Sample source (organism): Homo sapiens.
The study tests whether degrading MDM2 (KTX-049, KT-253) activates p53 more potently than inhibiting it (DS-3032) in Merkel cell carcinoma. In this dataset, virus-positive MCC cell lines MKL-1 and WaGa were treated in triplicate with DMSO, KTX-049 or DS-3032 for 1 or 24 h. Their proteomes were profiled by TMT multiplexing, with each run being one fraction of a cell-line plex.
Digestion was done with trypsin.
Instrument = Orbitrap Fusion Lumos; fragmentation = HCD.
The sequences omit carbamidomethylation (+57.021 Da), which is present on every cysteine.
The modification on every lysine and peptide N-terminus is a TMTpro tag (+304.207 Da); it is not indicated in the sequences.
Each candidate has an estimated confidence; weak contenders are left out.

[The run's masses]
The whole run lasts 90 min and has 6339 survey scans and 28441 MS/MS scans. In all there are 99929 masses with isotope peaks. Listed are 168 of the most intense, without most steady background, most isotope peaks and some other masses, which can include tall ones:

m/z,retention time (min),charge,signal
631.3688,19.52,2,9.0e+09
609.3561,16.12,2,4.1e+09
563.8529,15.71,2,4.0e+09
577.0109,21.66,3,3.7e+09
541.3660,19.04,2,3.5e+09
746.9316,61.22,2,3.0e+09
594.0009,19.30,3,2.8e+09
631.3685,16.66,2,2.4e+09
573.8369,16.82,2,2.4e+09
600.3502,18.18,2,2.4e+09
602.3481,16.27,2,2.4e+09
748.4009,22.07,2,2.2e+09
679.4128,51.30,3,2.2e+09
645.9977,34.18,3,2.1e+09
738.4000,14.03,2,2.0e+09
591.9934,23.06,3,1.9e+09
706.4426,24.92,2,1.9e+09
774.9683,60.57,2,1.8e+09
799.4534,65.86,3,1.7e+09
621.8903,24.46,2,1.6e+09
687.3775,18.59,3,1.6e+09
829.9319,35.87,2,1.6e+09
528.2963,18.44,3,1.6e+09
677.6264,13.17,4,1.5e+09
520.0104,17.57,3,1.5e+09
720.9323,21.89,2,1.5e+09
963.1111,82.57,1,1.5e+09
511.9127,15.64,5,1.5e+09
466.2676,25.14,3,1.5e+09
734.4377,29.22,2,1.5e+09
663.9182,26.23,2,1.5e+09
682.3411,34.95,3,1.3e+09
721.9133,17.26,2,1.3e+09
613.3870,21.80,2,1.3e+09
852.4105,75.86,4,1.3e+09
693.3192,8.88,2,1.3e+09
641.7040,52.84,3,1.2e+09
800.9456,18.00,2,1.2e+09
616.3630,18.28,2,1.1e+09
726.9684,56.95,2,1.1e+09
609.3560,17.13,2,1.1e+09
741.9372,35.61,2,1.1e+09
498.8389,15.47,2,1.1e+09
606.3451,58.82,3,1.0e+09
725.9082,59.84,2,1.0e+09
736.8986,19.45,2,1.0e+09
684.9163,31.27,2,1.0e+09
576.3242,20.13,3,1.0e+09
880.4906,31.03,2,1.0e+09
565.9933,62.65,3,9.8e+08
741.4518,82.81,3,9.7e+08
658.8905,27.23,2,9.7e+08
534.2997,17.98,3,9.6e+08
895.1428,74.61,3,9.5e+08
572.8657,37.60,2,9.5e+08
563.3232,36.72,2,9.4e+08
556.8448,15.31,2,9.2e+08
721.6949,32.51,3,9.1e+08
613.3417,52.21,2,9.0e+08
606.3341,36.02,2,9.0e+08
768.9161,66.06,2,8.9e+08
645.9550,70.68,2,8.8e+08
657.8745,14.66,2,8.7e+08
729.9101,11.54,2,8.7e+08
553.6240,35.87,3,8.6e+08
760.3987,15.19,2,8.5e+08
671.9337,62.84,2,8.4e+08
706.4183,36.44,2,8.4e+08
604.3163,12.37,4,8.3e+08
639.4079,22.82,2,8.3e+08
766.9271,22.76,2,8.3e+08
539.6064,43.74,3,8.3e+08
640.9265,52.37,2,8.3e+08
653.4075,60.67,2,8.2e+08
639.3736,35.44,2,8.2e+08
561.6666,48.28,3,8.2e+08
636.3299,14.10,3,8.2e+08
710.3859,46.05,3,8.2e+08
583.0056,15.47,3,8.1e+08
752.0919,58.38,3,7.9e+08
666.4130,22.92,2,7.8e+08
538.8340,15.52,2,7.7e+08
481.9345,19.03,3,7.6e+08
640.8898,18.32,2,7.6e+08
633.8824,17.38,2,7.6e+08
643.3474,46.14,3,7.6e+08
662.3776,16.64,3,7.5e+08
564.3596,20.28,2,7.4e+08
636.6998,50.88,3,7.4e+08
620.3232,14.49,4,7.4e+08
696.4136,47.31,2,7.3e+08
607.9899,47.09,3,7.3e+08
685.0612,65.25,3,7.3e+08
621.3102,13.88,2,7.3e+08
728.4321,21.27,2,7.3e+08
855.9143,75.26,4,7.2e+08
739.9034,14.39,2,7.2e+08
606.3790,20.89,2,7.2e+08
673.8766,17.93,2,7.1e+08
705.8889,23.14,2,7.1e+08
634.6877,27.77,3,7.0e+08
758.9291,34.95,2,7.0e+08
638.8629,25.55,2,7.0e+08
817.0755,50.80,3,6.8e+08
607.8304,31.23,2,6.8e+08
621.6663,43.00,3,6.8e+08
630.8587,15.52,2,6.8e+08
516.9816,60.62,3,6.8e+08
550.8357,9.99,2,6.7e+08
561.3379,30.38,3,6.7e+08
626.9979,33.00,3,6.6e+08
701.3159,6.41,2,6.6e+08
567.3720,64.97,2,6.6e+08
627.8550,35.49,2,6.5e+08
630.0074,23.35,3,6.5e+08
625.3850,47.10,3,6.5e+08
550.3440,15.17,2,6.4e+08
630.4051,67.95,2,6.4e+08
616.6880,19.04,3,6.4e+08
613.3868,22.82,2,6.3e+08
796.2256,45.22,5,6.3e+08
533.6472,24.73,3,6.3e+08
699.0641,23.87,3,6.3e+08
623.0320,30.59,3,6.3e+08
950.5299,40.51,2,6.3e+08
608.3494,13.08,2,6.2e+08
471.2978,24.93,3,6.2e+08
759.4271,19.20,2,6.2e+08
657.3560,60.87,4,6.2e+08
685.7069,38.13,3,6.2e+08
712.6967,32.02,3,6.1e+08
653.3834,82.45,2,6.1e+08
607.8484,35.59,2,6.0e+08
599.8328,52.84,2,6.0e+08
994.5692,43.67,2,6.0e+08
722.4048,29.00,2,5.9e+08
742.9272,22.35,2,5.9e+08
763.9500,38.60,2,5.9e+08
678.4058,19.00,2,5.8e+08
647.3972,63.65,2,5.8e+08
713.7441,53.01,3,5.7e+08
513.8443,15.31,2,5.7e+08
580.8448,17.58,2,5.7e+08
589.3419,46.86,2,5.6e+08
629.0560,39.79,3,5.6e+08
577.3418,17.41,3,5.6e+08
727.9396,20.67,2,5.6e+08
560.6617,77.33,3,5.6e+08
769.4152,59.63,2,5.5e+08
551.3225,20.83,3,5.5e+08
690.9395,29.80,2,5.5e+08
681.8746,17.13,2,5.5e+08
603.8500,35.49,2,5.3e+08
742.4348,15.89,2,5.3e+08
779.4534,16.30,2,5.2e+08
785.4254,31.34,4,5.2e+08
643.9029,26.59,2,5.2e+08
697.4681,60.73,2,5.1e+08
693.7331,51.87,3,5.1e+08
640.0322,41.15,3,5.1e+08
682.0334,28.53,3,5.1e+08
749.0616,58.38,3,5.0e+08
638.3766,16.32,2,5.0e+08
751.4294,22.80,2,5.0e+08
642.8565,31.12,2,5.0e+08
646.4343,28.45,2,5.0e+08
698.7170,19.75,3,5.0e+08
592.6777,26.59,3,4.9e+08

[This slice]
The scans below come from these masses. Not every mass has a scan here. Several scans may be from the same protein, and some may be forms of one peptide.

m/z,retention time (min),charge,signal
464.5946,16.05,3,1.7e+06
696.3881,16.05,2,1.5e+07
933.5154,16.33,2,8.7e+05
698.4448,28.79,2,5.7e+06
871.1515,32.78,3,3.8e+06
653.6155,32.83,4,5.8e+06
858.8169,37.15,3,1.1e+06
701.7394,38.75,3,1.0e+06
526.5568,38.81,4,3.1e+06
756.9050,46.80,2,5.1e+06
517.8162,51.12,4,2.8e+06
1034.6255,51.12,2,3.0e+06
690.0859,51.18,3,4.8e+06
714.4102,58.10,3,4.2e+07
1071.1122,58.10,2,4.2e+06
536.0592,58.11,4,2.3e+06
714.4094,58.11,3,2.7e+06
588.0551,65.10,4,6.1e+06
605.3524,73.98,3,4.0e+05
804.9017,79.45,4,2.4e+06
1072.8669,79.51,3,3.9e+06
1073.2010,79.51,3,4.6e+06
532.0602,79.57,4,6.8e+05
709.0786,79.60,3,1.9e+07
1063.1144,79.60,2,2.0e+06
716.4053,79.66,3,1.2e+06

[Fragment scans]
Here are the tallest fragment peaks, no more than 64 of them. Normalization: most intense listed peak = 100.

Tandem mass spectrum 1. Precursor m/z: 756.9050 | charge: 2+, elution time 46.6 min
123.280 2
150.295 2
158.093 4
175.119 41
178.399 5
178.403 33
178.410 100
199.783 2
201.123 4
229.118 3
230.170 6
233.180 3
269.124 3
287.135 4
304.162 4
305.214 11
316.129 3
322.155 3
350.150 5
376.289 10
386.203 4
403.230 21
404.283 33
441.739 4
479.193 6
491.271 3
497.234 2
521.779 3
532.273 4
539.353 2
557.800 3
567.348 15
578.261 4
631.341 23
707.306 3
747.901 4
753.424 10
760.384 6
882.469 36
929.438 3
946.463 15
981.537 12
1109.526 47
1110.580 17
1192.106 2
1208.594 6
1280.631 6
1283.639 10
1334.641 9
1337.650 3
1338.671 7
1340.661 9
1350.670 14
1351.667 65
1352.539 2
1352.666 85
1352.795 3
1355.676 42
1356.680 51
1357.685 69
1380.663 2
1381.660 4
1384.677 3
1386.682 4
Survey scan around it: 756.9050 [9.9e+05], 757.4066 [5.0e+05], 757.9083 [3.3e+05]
Annotated peaks: 175.119 (y1); 304.162 (y2); 403.230 (y3); 532.273 (y4); 631.341 (y5); 760.384 (y6); 946.463 (y7); 1109.526 (y8); 404.283 (b1); 567.348 (b2); 753.424 (b3); 882.469 (b4); 981.537 (b5); 1110.580 (b6); 158.093 (y1-17); 287.135 (y2-17); 386.203 (y3-17); 929.438 (y7-17); 376.289 (a1); 539.353 (a2); 747.901 (p-18^2+); 479.193 (internal-YWE); 578.261 (internal-YWEV); 305.214 (intact tag)
Top hit: VYWEVEVER
Probability: 99%
Protein: Tripartite motif-containing protein 26 (TRIM26, Q12899)

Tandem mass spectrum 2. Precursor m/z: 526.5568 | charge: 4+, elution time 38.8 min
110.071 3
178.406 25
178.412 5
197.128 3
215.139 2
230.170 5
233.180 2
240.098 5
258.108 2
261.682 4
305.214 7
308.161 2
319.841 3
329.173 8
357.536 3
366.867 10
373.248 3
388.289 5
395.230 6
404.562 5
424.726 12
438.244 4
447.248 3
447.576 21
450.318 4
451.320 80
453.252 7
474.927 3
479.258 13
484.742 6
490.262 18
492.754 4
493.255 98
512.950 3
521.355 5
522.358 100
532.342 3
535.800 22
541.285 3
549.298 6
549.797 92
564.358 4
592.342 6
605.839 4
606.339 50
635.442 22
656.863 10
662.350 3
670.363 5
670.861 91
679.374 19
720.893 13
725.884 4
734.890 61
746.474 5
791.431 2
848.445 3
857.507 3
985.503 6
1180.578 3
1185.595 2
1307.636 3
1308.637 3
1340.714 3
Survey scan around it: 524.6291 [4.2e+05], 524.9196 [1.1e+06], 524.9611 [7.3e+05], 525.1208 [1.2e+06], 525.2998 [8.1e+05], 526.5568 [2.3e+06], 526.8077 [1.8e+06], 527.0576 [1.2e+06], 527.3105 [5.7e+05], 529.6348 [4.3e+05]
Annotated peaks: 451.320 (y1); 522.358 (y2); 261.682 (y2^2+); 635.442 (y3); 848.445 (b4); 424.726 (b4^2+); 985.503 (b5); 493.255 (b5^2+); 329.173 (b5^3+); 549.797 (b6^2+); 366.867 (b6^3+); 606.339 (b7^2+); 404.562 (b7^3+); 1340.714 (b8); 670.861 (b8^2+); 447.576 (b8^3+); 734.890 (b9^2+); 490.262 (b9^3+); 791.431 (b10^2+); 746.474 (y4-17); 484.742 (b5-17^2+); 541.285 (b6-17^2+); 662.350 (b8-17^2+); 725.884 (b9-18^2+); 240.098 (internal-EQ-18); 258.108 (internal-EQ); 110.071 (imm(H)); 305.214 (intact tag)
Top hit: EREEHLLEQLAK
Probability: 99%
Protein: Tripartite motif-containing protein 26 (TRIM26, Q12899)

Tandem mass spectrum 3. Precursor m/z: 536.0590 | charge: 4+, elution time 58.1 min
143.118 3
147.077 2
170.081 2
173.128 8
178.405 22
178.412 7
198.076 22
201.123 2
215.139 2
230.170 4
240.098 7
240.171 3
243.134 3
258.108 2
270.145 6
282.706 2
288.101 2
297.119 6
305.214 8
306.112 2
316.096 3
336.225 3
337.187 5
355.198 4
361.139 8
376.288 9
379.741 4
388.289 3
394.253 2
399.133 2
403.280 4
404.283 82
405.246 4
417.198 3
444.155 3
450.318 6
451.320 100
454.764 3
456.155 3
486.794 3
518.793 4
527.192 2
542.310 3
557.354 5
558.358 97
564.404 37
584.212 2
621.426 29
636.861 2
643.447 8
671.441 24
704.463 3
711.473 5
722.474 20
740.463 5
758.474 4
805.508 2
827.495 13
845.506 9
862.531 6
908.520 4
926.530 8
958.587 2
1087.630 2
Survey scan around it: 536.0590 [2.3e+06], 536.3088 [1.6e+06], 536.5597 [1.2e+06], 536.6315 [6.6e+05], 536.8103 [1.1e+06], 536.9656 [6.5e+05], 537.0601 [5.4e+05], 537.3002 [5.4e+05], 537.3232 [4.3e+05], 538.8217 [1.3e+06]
Annotated peaks: 451.320 (y1); 564.404 (y2); 282.706 (y2^2+); 621.426 (y3); 722.474 (y4); 926.530 (y6); 404.283 (b1); 558.358 (b3); 671.441 (b4); 758.474 (b5); 845.506 (b6); 958.587 (b7); 1087.630 (b8); 704.463 (y4-18); 805.508 (y5-64); 862.531 (y6-64); 908.520 (y6-18); 454.764 (y6-18^2+); 518.793 (y7-18^2+); 740.463 (b5-18); 827.495 (b6-18); 376.288 (a1); 643.447 (a4); 173.128 (internal-IS-28); 201.123 (internal-IS); 215.139 (internal-IE-28); 240.098 (internal-EQ-18); 243.134 (internal-IE); 258.108 (internal-EQ); 288.101 (internal-GM(ox)T-18); 306.112 (internal-GM(ox)T); 355.198 (internal-PGIS); 417.198 (internal-SSIE); 305.214 (intact tag)
Top hit: VPGISSIEQGM(ox)TGLK
Probability: 99%
Protein: YTH domain-containing family protein 3 (YTHDF3, Q7Z739)

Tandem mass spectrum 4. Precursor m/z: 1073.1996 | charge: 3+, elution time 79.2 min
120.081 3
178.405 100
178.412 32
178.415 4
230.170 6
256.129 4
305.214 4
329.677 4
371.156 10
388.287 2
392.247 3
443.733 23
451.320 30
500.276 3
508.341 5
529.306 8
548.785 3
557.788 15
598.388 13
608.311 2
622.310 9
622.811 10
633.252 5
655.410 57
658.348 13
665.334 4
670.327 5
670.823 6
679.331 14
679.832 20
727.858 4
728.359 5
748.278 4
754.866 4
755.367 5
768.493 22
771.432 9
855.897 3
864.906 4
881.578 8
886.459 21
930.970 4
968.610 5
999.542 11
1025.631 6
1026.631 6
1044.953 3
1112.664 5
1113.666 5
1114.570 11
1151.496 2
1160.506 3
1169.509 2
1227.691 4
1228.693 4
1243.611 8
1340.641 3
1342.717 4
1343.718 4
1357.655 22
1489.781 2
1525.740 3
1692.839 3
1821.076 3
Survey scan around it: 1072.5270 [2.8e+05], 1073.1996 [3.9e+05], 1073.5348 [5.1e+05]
Annotated peaks: 451.320 (y1); 598.388 (y2); 655.410 (y3); 768.493 (y4); 881.578 (y5); 968.610 (y6); 1025.631 (y7); 1112.664 (y8); 1227.691 (y9); 1342.717 (y10); 1489.781 (y11); 392.247 (b1); 529.306 (b2); 658.348 (b3); 329.677 (b3^2+); 771.432 (b4); 886.459 (b5); 443.733 (b5^2+); 999.542 (b6); 500.276 (b6^2+); 1114.570 (b7); 557.788 (b7^2+); 1243.611 (b8); 622.310 (b8^2+); 1357.655 (b9); 679.331 (b9^2+); 727.858 (b10^2+); 1525.740 (b11); 548.785 (b7-18^2+); 1340.641 (b9-17); 670.327 (b9-18^2+); 670.823 (b9-17^2+); 754.866 (b11-17^2+); 855.897 (b13-17^2+); 256.129 (internal-PAS); 371.156 (internal-PASD); 633.252 (internal-PASDFD); 120.081 (imm(F)); 305.214 (intact tag); 622.811 (b8^2+ isotope); 679.832 (b9^2+ isotope); 728.359 (b10^2+ isotope); 755.367 (b11-17^2+ isotope); 1026.631 (y7 isotope); 1113.666 (y8 isotope); 1228.693 (y9 isotope); 1343.718 (y10 isotope)
Top hit: SHELDIDENPASDFDDSGSLLGFK picked at isotope +1
Probability: 99%
Protein: Trimethylguanosine synthase (TGS1, Q96RS0)

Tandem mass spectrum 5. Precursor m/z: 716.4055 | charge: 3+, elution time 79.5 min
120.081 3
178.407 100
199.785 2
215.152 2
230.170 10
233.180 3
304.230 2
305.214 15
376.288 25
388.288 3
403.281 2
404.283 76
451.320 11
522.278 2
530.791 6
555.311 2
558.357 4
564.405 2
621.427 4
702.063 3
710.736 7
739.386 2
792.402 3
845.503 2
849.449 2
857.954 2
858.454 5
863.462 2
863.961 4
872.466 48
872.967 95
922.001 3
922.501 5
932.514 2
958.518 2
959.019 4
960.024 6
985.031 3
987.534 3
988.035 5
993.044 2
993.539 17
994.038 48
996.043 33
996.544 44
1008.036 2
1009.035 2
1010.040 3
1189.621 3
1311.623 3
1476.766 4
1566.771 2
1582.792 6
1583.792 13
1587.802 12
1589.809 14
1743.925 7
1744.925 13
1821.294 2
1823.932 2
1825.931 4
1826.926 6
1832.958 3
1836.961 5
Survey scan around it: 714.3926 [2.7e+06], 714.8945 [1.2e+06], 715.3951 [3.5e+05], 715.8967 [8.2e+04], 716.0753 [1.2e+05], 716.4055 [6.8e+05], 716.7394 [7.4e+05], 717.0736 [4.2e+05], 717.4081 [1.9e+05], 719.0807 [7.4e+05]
Annotated peaks: none
Top hit: no reliable match

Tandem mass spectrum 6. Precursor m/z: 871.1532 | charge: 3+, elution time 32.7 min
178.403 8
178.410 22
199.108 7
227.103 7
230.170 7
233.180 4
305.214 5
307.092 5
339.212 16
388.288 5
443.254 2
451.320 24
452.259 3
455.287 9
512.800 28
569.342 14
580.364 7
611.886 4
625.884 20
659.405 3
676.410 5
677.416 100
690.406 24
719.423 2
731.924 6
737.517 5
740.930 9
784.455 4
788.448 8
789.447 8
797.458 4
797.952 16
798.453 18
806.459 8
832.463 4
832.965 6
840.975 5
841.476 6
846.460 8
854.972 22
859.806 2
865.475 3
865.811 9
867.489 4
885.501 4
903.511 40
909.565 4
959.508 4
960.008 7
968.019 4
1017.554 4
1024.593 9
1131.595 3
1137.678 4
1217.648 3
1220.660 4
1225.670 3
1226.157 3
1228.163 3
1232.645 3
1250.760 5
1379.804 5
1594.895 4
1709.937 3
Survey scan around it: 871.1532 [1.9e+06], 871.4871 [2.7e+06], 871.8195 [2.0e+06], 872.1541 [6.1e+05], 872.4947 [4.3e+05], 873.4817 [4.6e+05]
Annotated peaks: 451.320 (y1); 580.364 (y2); 677.416 (y3); 339.212 (y3^2+); 806.459 (y4); 903.511 (y5); 452.259 (y5^2+); 1017.554 (y6); 1131.595 (y7); 1232.645 (y8); 737.517 (b1); 909.565 (b3); 455.287 (b3^2+); 1024.593 (b4); 512.800 (b4^2+); 1137.678 (b5); 569.342 (b5^2+); 1250.760 (b6); 625.884 (b6^2+); 1379.804 (b7); 690.406 (b7^2+); 740.930 (b8^2+); 1594.895 (b9); 797.952 (b9^2+); 854.972 (b10^2+); 968.019 (b12^2+); 659.405 (y3-18); 788.448 (y4-18); 885.501 (y5-18); 443.254 (y5-18^2+); 731.924 (b8-18^2+); 846.460 (b10-17^2+); 959.508 (b12-17^2+); 865.475 (p-17^3+); 199.108 (internal-PE-28); 227.103 (internal-PE); 305.214 (intact tag); 798.453 (b9^2+ isotope); 865.811 (p-17^3+ isotope); 960.008 (b12-17^2+ isotope)
Top hit: KGDDLLETNNPEPEK
Probability: 99%
Protein: Trimethylguanosine synthase (TGS1, Q96RS0)

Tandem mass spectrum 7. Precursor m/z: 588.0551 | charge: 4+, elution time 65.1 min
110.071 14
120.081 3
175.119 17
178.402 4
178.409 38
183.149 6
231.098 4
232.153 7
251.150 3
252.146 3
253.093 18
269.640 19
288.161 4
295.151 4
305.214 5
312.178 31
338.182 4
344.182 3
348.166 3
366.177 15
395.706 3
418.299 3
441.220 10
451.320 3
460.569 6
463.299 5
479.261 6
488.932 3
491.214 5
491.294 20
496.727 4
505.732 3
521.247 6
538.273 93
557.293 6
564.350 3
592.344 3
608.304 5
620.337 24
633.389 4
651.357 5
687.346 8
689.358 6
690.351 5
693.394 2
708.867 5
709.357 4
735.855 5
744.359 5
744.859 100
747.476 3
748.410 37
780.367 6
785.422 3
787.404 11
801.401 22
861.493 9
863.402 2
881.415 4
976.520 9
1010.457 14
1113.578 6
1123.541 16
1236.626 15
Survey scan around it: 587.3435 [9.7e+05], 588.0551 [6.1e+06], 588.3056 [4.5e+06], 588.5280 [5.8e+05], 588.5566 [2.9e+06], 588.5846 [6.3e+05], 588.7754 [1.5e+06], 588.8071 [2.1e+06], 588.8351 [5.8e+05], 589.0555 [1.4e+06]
Annotated peaks: 175.119 (y1); 312.178 (y2); 441.220 (y3); 538.273 (y4); 269.640 (y4^2+); 651.357 (y5); 748.410 (y6); 861.493 (y7); 976.520 (y8); 1113.578 (y9); 557.293 (y9^2+); 785.422 (y13^2+); 491.294 (b1); 620.337 (b2); 780.367 (b3); 881.415 (b4); 1010.457 (b5); 1123.541 (b6); 1236.626 (b7); 687.346 (b8^2+); 744.859 (b9^2+); 801.401 (b10^2+); 295.151 (y2-17); 521.247 (y4-17); 863.402 (b4-18); 735.855 (b9-18^2+); 463.299 (a1); 592.344 (a2); 231.098 (internal-TE); 251.150 (internal-IH); 253.093 (internal-HD); 344.182 (internal-TEL); 366.177 (internal-IHD); 479.261 (internal-LIHD); 110.071 (imm(H)); 305.214 (intact tag)
Top hit: WECTELIHDIPLPEHR
Probability: 99%
Protein: Sentrin-specific protease 5 (SENP5, Q96HI0)

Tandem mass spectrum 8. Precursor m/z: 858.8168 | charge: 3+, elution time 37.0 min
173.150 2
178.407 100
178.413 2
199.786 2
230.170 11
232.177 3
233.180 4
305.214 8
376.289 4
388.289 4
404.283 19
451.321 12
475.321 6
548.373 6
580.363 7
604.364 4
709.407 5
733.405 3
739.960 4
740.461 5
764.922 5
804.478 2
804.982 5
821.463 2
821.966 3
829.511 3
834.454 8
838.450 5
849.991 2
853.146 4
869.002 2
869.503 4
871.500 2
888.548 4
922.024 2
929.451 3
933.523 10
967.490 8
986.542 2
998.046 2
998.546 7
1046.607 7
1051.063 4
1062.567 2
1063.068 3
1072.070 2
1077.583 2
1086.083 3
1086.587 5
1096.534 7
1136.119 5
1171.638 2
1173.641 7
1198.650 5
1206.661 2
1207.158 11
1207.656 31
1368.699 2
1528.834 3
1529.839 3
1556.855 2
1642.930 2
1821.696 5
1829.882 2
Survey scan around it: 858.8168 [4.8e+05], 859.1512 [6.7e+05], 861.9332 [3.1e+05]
Annotated peaks: 451.321 (y1); 580.363 (y2); 709.407 (y3); 838.450 (y4); 967.490 (y5); 1096.534 (y6); 1528.834 (y7); 764.922 (y7^2+); 821.463 (y8^2+); 1086.083 (y13^2+); 404.283 (b1); 475.321 (b2); 604.364 (b3); 733.405 (b4); 834.454 (b5); 933.523 (b6); 1046.607 (b7); 739.960 (b8^2+); 804.478 (b9^2+); 869.002 (b10^2+); 998.046 (b12^2+); 1062.567 (b13^2+); 376.289 (a1); 853.146 (p-17^3+); 305.214 (intact tag); 740.461 (b8^2+ isotope); 821.966 (y8^2+ isotope); 869.503 (b10^2+ isotope); 1063.068 (b13^2+ isotope); 1086.587 (y13^2+ isotope); 1529.839 (y7 isotope)
Top hit: VAEETVIKEEEEEK
Probability: 99%
Protein: GA-binding protein subunit beta-2 (GABPB2, Q8TAK5)

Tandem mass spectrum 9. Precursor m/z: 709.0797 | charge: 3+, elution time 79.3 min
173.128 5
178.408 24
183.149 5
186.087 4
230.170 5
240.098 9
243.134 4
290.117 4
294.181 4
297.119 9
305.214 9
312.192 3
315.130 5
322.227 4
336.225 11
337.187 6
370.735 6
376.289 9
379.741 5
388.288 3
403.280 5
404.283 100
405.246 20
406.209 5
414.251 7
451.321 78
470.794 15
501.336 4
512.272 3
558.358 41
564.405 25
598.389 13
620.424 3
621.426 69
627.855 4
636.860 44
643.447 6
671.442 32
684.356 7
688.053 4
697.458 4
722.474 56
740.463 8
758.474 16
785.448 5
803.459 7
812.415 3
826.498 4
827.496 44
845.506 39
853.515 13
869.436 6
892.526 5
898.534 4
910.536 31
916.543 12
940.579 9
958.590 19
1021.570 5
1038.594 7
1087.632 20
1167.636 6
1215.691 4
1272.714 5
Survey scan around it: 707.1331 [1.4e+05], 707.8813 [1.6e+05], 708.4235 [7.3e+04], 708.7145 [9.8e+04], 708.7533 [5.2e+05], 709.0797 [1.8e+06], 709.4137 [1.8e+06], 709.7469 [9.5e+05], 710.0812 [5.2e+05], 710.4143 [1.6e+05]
Compared with scan 3, this peptide measures about 15.99 Da lighter. The peaks in common include that scan's b5, b6, b7, b8, y1, y2, y3 and y4. Shifted by that mass: that scan's y6 to 910.536.
Annotated peaks: 451.321 (y1); 564.405 (y2); 621.426 (y3); 722.474 (y4); 853.515 (y5); 910.536 (y6); 1038.594 (y7); 1167.636 (y8); 404.283 (b1); 501.336 (b2); 558.358 (b3); 671.442 (b4); 758.474 (b5); 845.506 (b6); 958.590 (b7); 1087.632 (b8); 1215.691 (b9); 1272.714 (b10); 892.526 (y6-18); 1021.570 (y7-17); 740.463 (b5-18); 827.496 (b6-18); 940.579 (b7-18); 376.289 (a1); 643.447 (a4); 186.087 (internal-QG); 243.134 (internal-IE); 290.117 (internal-GMT); 297.119 (internal-EQG-18); 315.130 (internal-EQG); 305.214 (intact tag)
Top hit: VPGISSIEQGMTGLK
Probability: 99%
Protein: YTH domain-containing family protein 3 (YTHDF3, Q7Z739)

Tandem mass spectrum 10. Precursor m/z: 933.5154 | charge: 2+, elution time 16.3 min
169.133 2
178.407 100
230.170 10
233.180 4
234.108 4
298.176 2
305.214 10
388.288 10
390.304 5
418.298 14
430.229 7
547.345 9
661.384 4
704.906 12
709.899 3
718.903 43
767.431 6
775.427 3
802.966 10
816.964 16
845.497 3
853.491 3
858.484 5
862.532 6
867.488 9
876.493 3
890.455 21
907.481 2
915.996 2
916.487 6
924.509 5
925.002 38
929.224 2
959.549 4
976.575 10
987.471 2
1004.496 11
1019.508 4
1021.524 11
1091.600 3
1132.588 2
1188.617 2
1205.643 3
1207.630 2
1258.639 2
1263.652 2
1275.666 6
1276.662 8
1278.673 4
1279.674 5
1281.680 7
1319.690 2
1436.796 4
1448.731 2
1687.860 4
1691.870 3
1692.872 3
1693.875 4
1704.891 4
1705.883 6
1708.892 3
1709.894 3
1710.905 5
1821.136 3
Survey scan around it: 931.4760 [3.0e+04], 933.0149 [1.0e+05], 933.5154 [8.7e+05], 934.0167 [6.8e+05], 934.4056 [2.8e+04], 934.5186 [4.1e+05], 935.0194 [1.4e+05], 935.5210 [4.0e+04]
Annotated peaks: 234.108 (y2); 430.229 (y4); 862.532 (y5); 976.575 (y6); 1091.600 (y7); 1205.643 (y8); 1319.690 (y9); 1448.731 (y10); 418.298 (b1); 547.345 (b2); 661.384 (b3); 775.427 (b4); 890.455 (b5); 1004.496 (b6); 1436.796 (b7); 718.903 (b7^2+); 767.431 (b8^2+); 816.964 (b9^2+); 867.488 (b10^2+); 845.497 (y5-17); 959.549 (y6-17); 1188.617 (y8-17); 987.471 (b6-17); 709.899 (b7-18^2+); 858.484 (b10-18^2+); 390.304 (a1); 924.509 (p-18^2+); 925.002 (p-17^2+); 298.176 (internal-PVT); 305.214 (intact tag)
Top hit: LENNDNKPVTN
Probability: 99%
Protein: YTH domain-containing family protein 3 (YTHDF3, Q7Z739) (or a close relative)

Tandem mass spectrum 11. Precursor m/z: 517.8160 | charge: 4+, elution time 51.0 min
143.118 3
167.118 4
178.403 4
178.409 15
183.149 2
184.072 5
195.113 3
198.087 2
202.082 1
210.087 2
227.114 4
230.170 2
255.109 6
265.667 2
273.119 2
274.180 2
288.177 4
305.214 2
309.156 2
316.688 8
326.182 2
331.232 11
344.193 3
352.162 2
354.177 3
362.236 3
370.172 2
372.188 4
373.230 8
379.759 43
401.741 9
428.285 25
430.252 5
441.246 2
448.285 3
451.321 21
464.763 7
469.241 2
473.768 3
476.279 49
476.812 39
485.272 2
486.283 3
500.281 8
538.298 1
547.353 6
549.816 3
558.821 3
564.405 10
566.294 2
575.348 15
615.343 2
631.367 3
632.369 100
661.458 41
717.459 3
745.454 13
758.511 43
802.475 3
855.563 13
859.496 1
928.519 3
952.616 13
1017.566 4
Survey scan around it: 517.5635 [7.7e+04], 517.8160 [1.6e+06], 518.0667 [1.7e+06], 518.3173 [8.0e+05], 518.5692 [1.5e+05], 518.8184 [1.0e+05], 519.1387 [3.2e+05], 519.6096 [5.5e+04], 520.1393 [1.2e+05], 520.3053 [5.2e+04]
Annotated peaks: 451.321 (y1); 564.405 (y2); 661.458 (y3); 331.232 (y3^2+); 758.511 (y4); 379.759 (y4^2+); 855.563 (y5); 428.285 (y5^2+); 952.616 (y6); 476.812 (y6^2+); 362.236 (b1); 476.279 (b2); 575.348 (b3); 632.369 (b4); 745.454 (b5); 802.475 (b6); 859.496 (b7); 1017.566 (b9); 615.343 (b4-17); 928.519 (b8-18); 448.285 (a2); 547.353 (a3); 717.459 (a5); 167.118 (internal-PP-28); 184.072 (internal-GGS-18); 195.113 (internal-PP); 202.082 (internal-GGS); 273.119 (internal-GGSA); 305.214 (intact tag)
Top hit: GNVGIGGSAVPPPPIK
Probability: 99%
Protein: YTH domain-containing family protein 3 (YTHDF3, Q7Z739)

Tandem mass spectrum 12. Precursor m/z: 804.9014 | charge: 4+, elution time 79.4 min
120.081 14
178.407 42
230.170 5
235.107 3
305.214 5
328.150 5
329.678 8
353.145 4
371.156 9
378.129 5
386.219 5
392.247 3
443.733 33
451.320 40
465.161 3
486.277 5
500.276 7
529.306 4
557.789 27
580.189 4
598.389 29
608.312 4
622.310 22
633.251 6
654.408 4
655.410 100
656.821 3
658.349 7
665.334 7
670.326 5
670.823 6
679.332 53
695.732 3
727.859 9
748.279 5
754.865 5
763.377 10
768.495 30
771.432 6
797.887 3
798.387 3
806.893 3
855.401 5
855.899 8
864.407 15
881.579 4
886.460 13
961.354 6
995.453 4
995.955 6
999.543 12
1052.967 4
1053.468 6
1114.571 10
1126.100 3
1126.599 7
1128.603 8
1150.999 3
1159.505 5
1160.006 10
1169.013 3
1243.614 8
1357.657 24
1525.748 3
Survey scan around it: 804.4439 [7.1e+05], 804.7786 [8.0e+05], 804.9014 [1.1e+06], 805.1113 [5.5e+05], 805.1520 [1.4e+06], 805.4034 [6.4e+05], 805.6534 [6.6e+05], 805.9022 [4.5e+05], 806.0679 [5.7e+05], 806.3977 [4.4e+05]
Annotated peaks: 451.320 (y1); 598.389 (y2); 655.410 (y3); 768.495 (y4); 881.579 (y5); 392.247 (b1); 529.306 (b2); 658.349 (b3); 329.678 (b3^2+); 771.432 (b4); 386.219 (b4^2+); 886.460 (b5); 443.733 (b5^2+); 999.543 (b6); 500.276 (b6^2+); 1114.571 (b7); 557.789 (b7^2+); 1243.614 (b8); 622.310 (b8^2+); 1357.657 (b9); 679.332 (b9^2+); 727.859 (b10^2+); 1525.748 (b11); 763.377 (b11^2+); 806.893 (b12^2+); 864.407 (b13^2+); 995.453 (b15^2+); 1052.967 (b16^2+); 670.326 (b9-18^2+); 670.823 (b9-17^2+); 754.865 (b11-17^2+); 797.887 (b12-18^2+); 798.387 (b12-17^2+); 855.401 (b13-18^2+); 855.899 (b13-17^2+); 1159.505 (b19-18^2+); 1160.006 (b19-17^2+); 371.156 (internal-PASD); 378.129 (internal-DFD); 465.161 (internal-SDFD); 633.251 (internal-PASDFD); 120.081 (imm(F)); 305.214 (intact tag); 995.955 (b15^2+ isotope); 1053.468 (b16^2+ isotope)
Top hit: SHELDIDENPASDFDDSGSLLGFK
Probability: 99%
Protein: Trimethylguanosine synthase (TGS1, Q96RS0)

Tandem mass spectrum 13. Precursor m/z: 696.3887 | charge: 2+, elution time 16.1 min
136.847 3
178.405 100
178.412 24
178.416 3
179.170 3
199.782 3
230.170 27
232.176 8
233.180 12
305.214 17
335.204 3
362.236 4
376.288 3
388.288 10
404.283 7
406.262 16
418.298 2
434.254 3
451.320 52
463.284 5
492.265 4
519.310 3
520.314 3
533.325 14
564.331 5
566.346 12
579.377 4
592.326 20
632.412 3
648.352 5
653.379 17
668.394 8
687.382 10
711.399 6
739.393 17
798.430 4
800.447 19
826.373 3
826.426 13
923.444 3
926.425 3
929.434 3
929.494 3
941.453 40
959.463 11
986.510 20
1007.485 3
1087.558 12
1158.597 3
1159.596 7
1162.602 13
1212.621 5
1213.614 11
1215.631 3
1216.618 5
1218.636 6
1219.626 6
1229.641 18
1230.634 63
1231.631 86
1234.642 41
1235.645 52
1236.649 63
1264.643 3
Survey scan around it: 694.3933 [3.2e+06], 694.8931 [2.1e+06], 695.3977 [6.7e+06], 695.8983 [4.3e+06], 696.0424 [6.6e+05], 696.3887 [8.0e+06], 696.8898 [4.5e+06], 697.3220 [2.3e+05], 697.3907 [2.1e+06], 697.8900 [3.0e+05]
Annotated peaks: 451.320 (y1); 566.346 (y2); 653.379 (y3); 800.447 (y4); 929.494 (y5); 986.510 (y6); 406.262 (b1); 463.284 (b2); 592.326 (b3); 739.393 (b4); 826.426 (b5); 941.453 (b6); 923.444 (b6-18); 564.331 (a3); 711.399 (a4); 798.430 (a5); 687.382 (p-18^2+); 305.214 (intact tag)
Top hit: TGEFSDK
Probability: 99%
Protein: Tripartite motif-containing protein 26 (TRIM26, Q12899)

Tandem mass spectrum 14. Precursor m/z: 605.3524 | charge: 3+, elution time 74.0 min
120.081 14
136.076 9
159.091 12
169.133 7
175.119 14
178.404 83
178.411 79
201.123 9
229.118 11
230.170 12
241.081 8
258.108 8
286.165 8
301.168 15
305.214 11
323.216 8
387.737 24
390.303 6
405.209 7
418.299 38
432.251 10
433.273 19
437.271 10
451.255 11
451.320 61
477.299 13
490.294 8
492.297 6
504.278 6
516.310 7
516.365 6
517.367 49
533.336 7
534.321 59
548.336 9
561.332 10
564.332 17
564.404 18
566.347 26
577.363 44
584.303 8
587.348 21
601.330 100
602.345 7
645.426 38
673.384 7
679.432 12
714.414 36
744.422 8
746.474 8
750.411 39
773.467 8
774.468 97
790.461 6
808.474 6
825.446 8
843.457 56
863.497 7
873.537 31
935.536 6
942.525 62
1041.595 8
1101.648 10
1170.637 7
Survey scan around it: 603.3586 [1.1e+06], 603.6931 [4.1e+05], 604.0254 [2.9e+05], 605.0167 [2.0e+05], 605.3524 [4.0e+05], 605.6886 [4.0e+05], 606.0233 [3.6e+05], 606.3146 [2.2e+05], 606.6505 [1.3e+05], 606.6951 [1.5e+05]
Annotated peaks: none
Top hit: unidentified

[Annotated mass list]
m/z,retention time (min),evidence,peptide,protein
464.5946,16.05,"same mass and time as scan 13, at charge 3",TGEFSDK,TRIM26
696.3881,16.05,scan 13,TGEFSDK,TRIM26
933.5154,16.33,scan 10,LENNDNKPVTN,YTHDF3 (or a close relative)
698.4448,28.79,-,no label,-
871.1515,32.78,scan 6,KGDDLLETNNPEPEK,TGS1
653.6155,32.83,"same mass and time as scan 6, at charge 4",KGDDLLETNNPEPEK,TGS1
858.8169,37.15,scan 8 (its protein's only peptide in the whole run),VAEETVIKEEEEEK,GABPB2 (rests on one peptide)
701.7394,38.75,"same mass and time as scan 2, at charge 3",EREEHLLEQLAK,TRIM26
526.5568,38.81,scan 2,EREEHLLEQLAK,TRIM26
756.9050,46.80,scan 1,VYWEVEVER,TRIM26
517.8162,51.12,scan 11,GNVGIGGSAVPPPPIK,YTHDF3
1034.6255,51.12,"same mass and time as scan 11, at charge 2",GNVGIGGSAVPPPPIK,YTHDF3
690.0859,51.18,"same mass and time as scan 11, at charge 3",GNVGIGGSAVPPPPIK,YTHDF3
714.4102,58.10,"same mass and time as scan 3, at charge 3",VPGISSIEQGM(ox)TGLK,YTHDF3
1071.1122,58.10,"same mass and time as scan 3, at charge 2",VPGISSIEQGM(ox)TGLK,YTHDF3
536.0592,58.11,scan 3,VPGISSIEQGM(ox)TGLK,YTHDF3
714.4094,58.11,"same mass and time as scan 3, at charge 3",VPGISSIEQGM(ox)TGLK,YTHDF3
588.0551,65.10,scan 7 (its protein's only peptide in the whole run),WECTELIHDIPLPEHR,SENP5 (rests on one peptide)
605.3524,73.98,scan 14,no label,-
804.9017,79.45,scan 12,SHELDIDENPASDFDDSGSLLGFK,TGS1
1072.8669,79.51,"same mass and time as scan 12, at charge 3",SHELDIDENPASDFDDSGSLLGFK,TGS1
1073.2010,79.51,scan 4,SHELDIDENPASDFDDSGSLLGFK picked at isotope +1,TGS1
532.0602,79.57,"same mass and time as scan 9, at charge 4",VPGISSIEQGMTGLK,YTHDF3
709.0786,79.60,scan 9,VPGISSIEQGMTGLK,YTHDF3
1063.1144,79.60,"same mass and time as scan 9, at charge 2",VPGISSIEQGMTGLK,YTHDF3
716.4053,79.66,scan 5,no label,-

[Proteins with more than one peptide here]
- Scans 1, 2 and 13: 3 peptides of Tripartite motif-containing protein 26 (TRIM26, Q12899). These scans cover residues 201-212, 283-289 and 368-376 of its 539 residues.
- Scans 3, 9, 10 and 11: 3 peptides of YTH domain-containing family protein 3 (YTHDF3, Q7Z739). These scans cover residues 181-195, 256-271 and 521-531 of its 585 residues. 1 of the peptides could also come from a close relative.
- Scans 4, 6 and 12: 2 peptides of Trimethylguanosine synthase (TGS1, Q96RS0). These scans cover residues 427-450 and 558-572 of its 853 residues.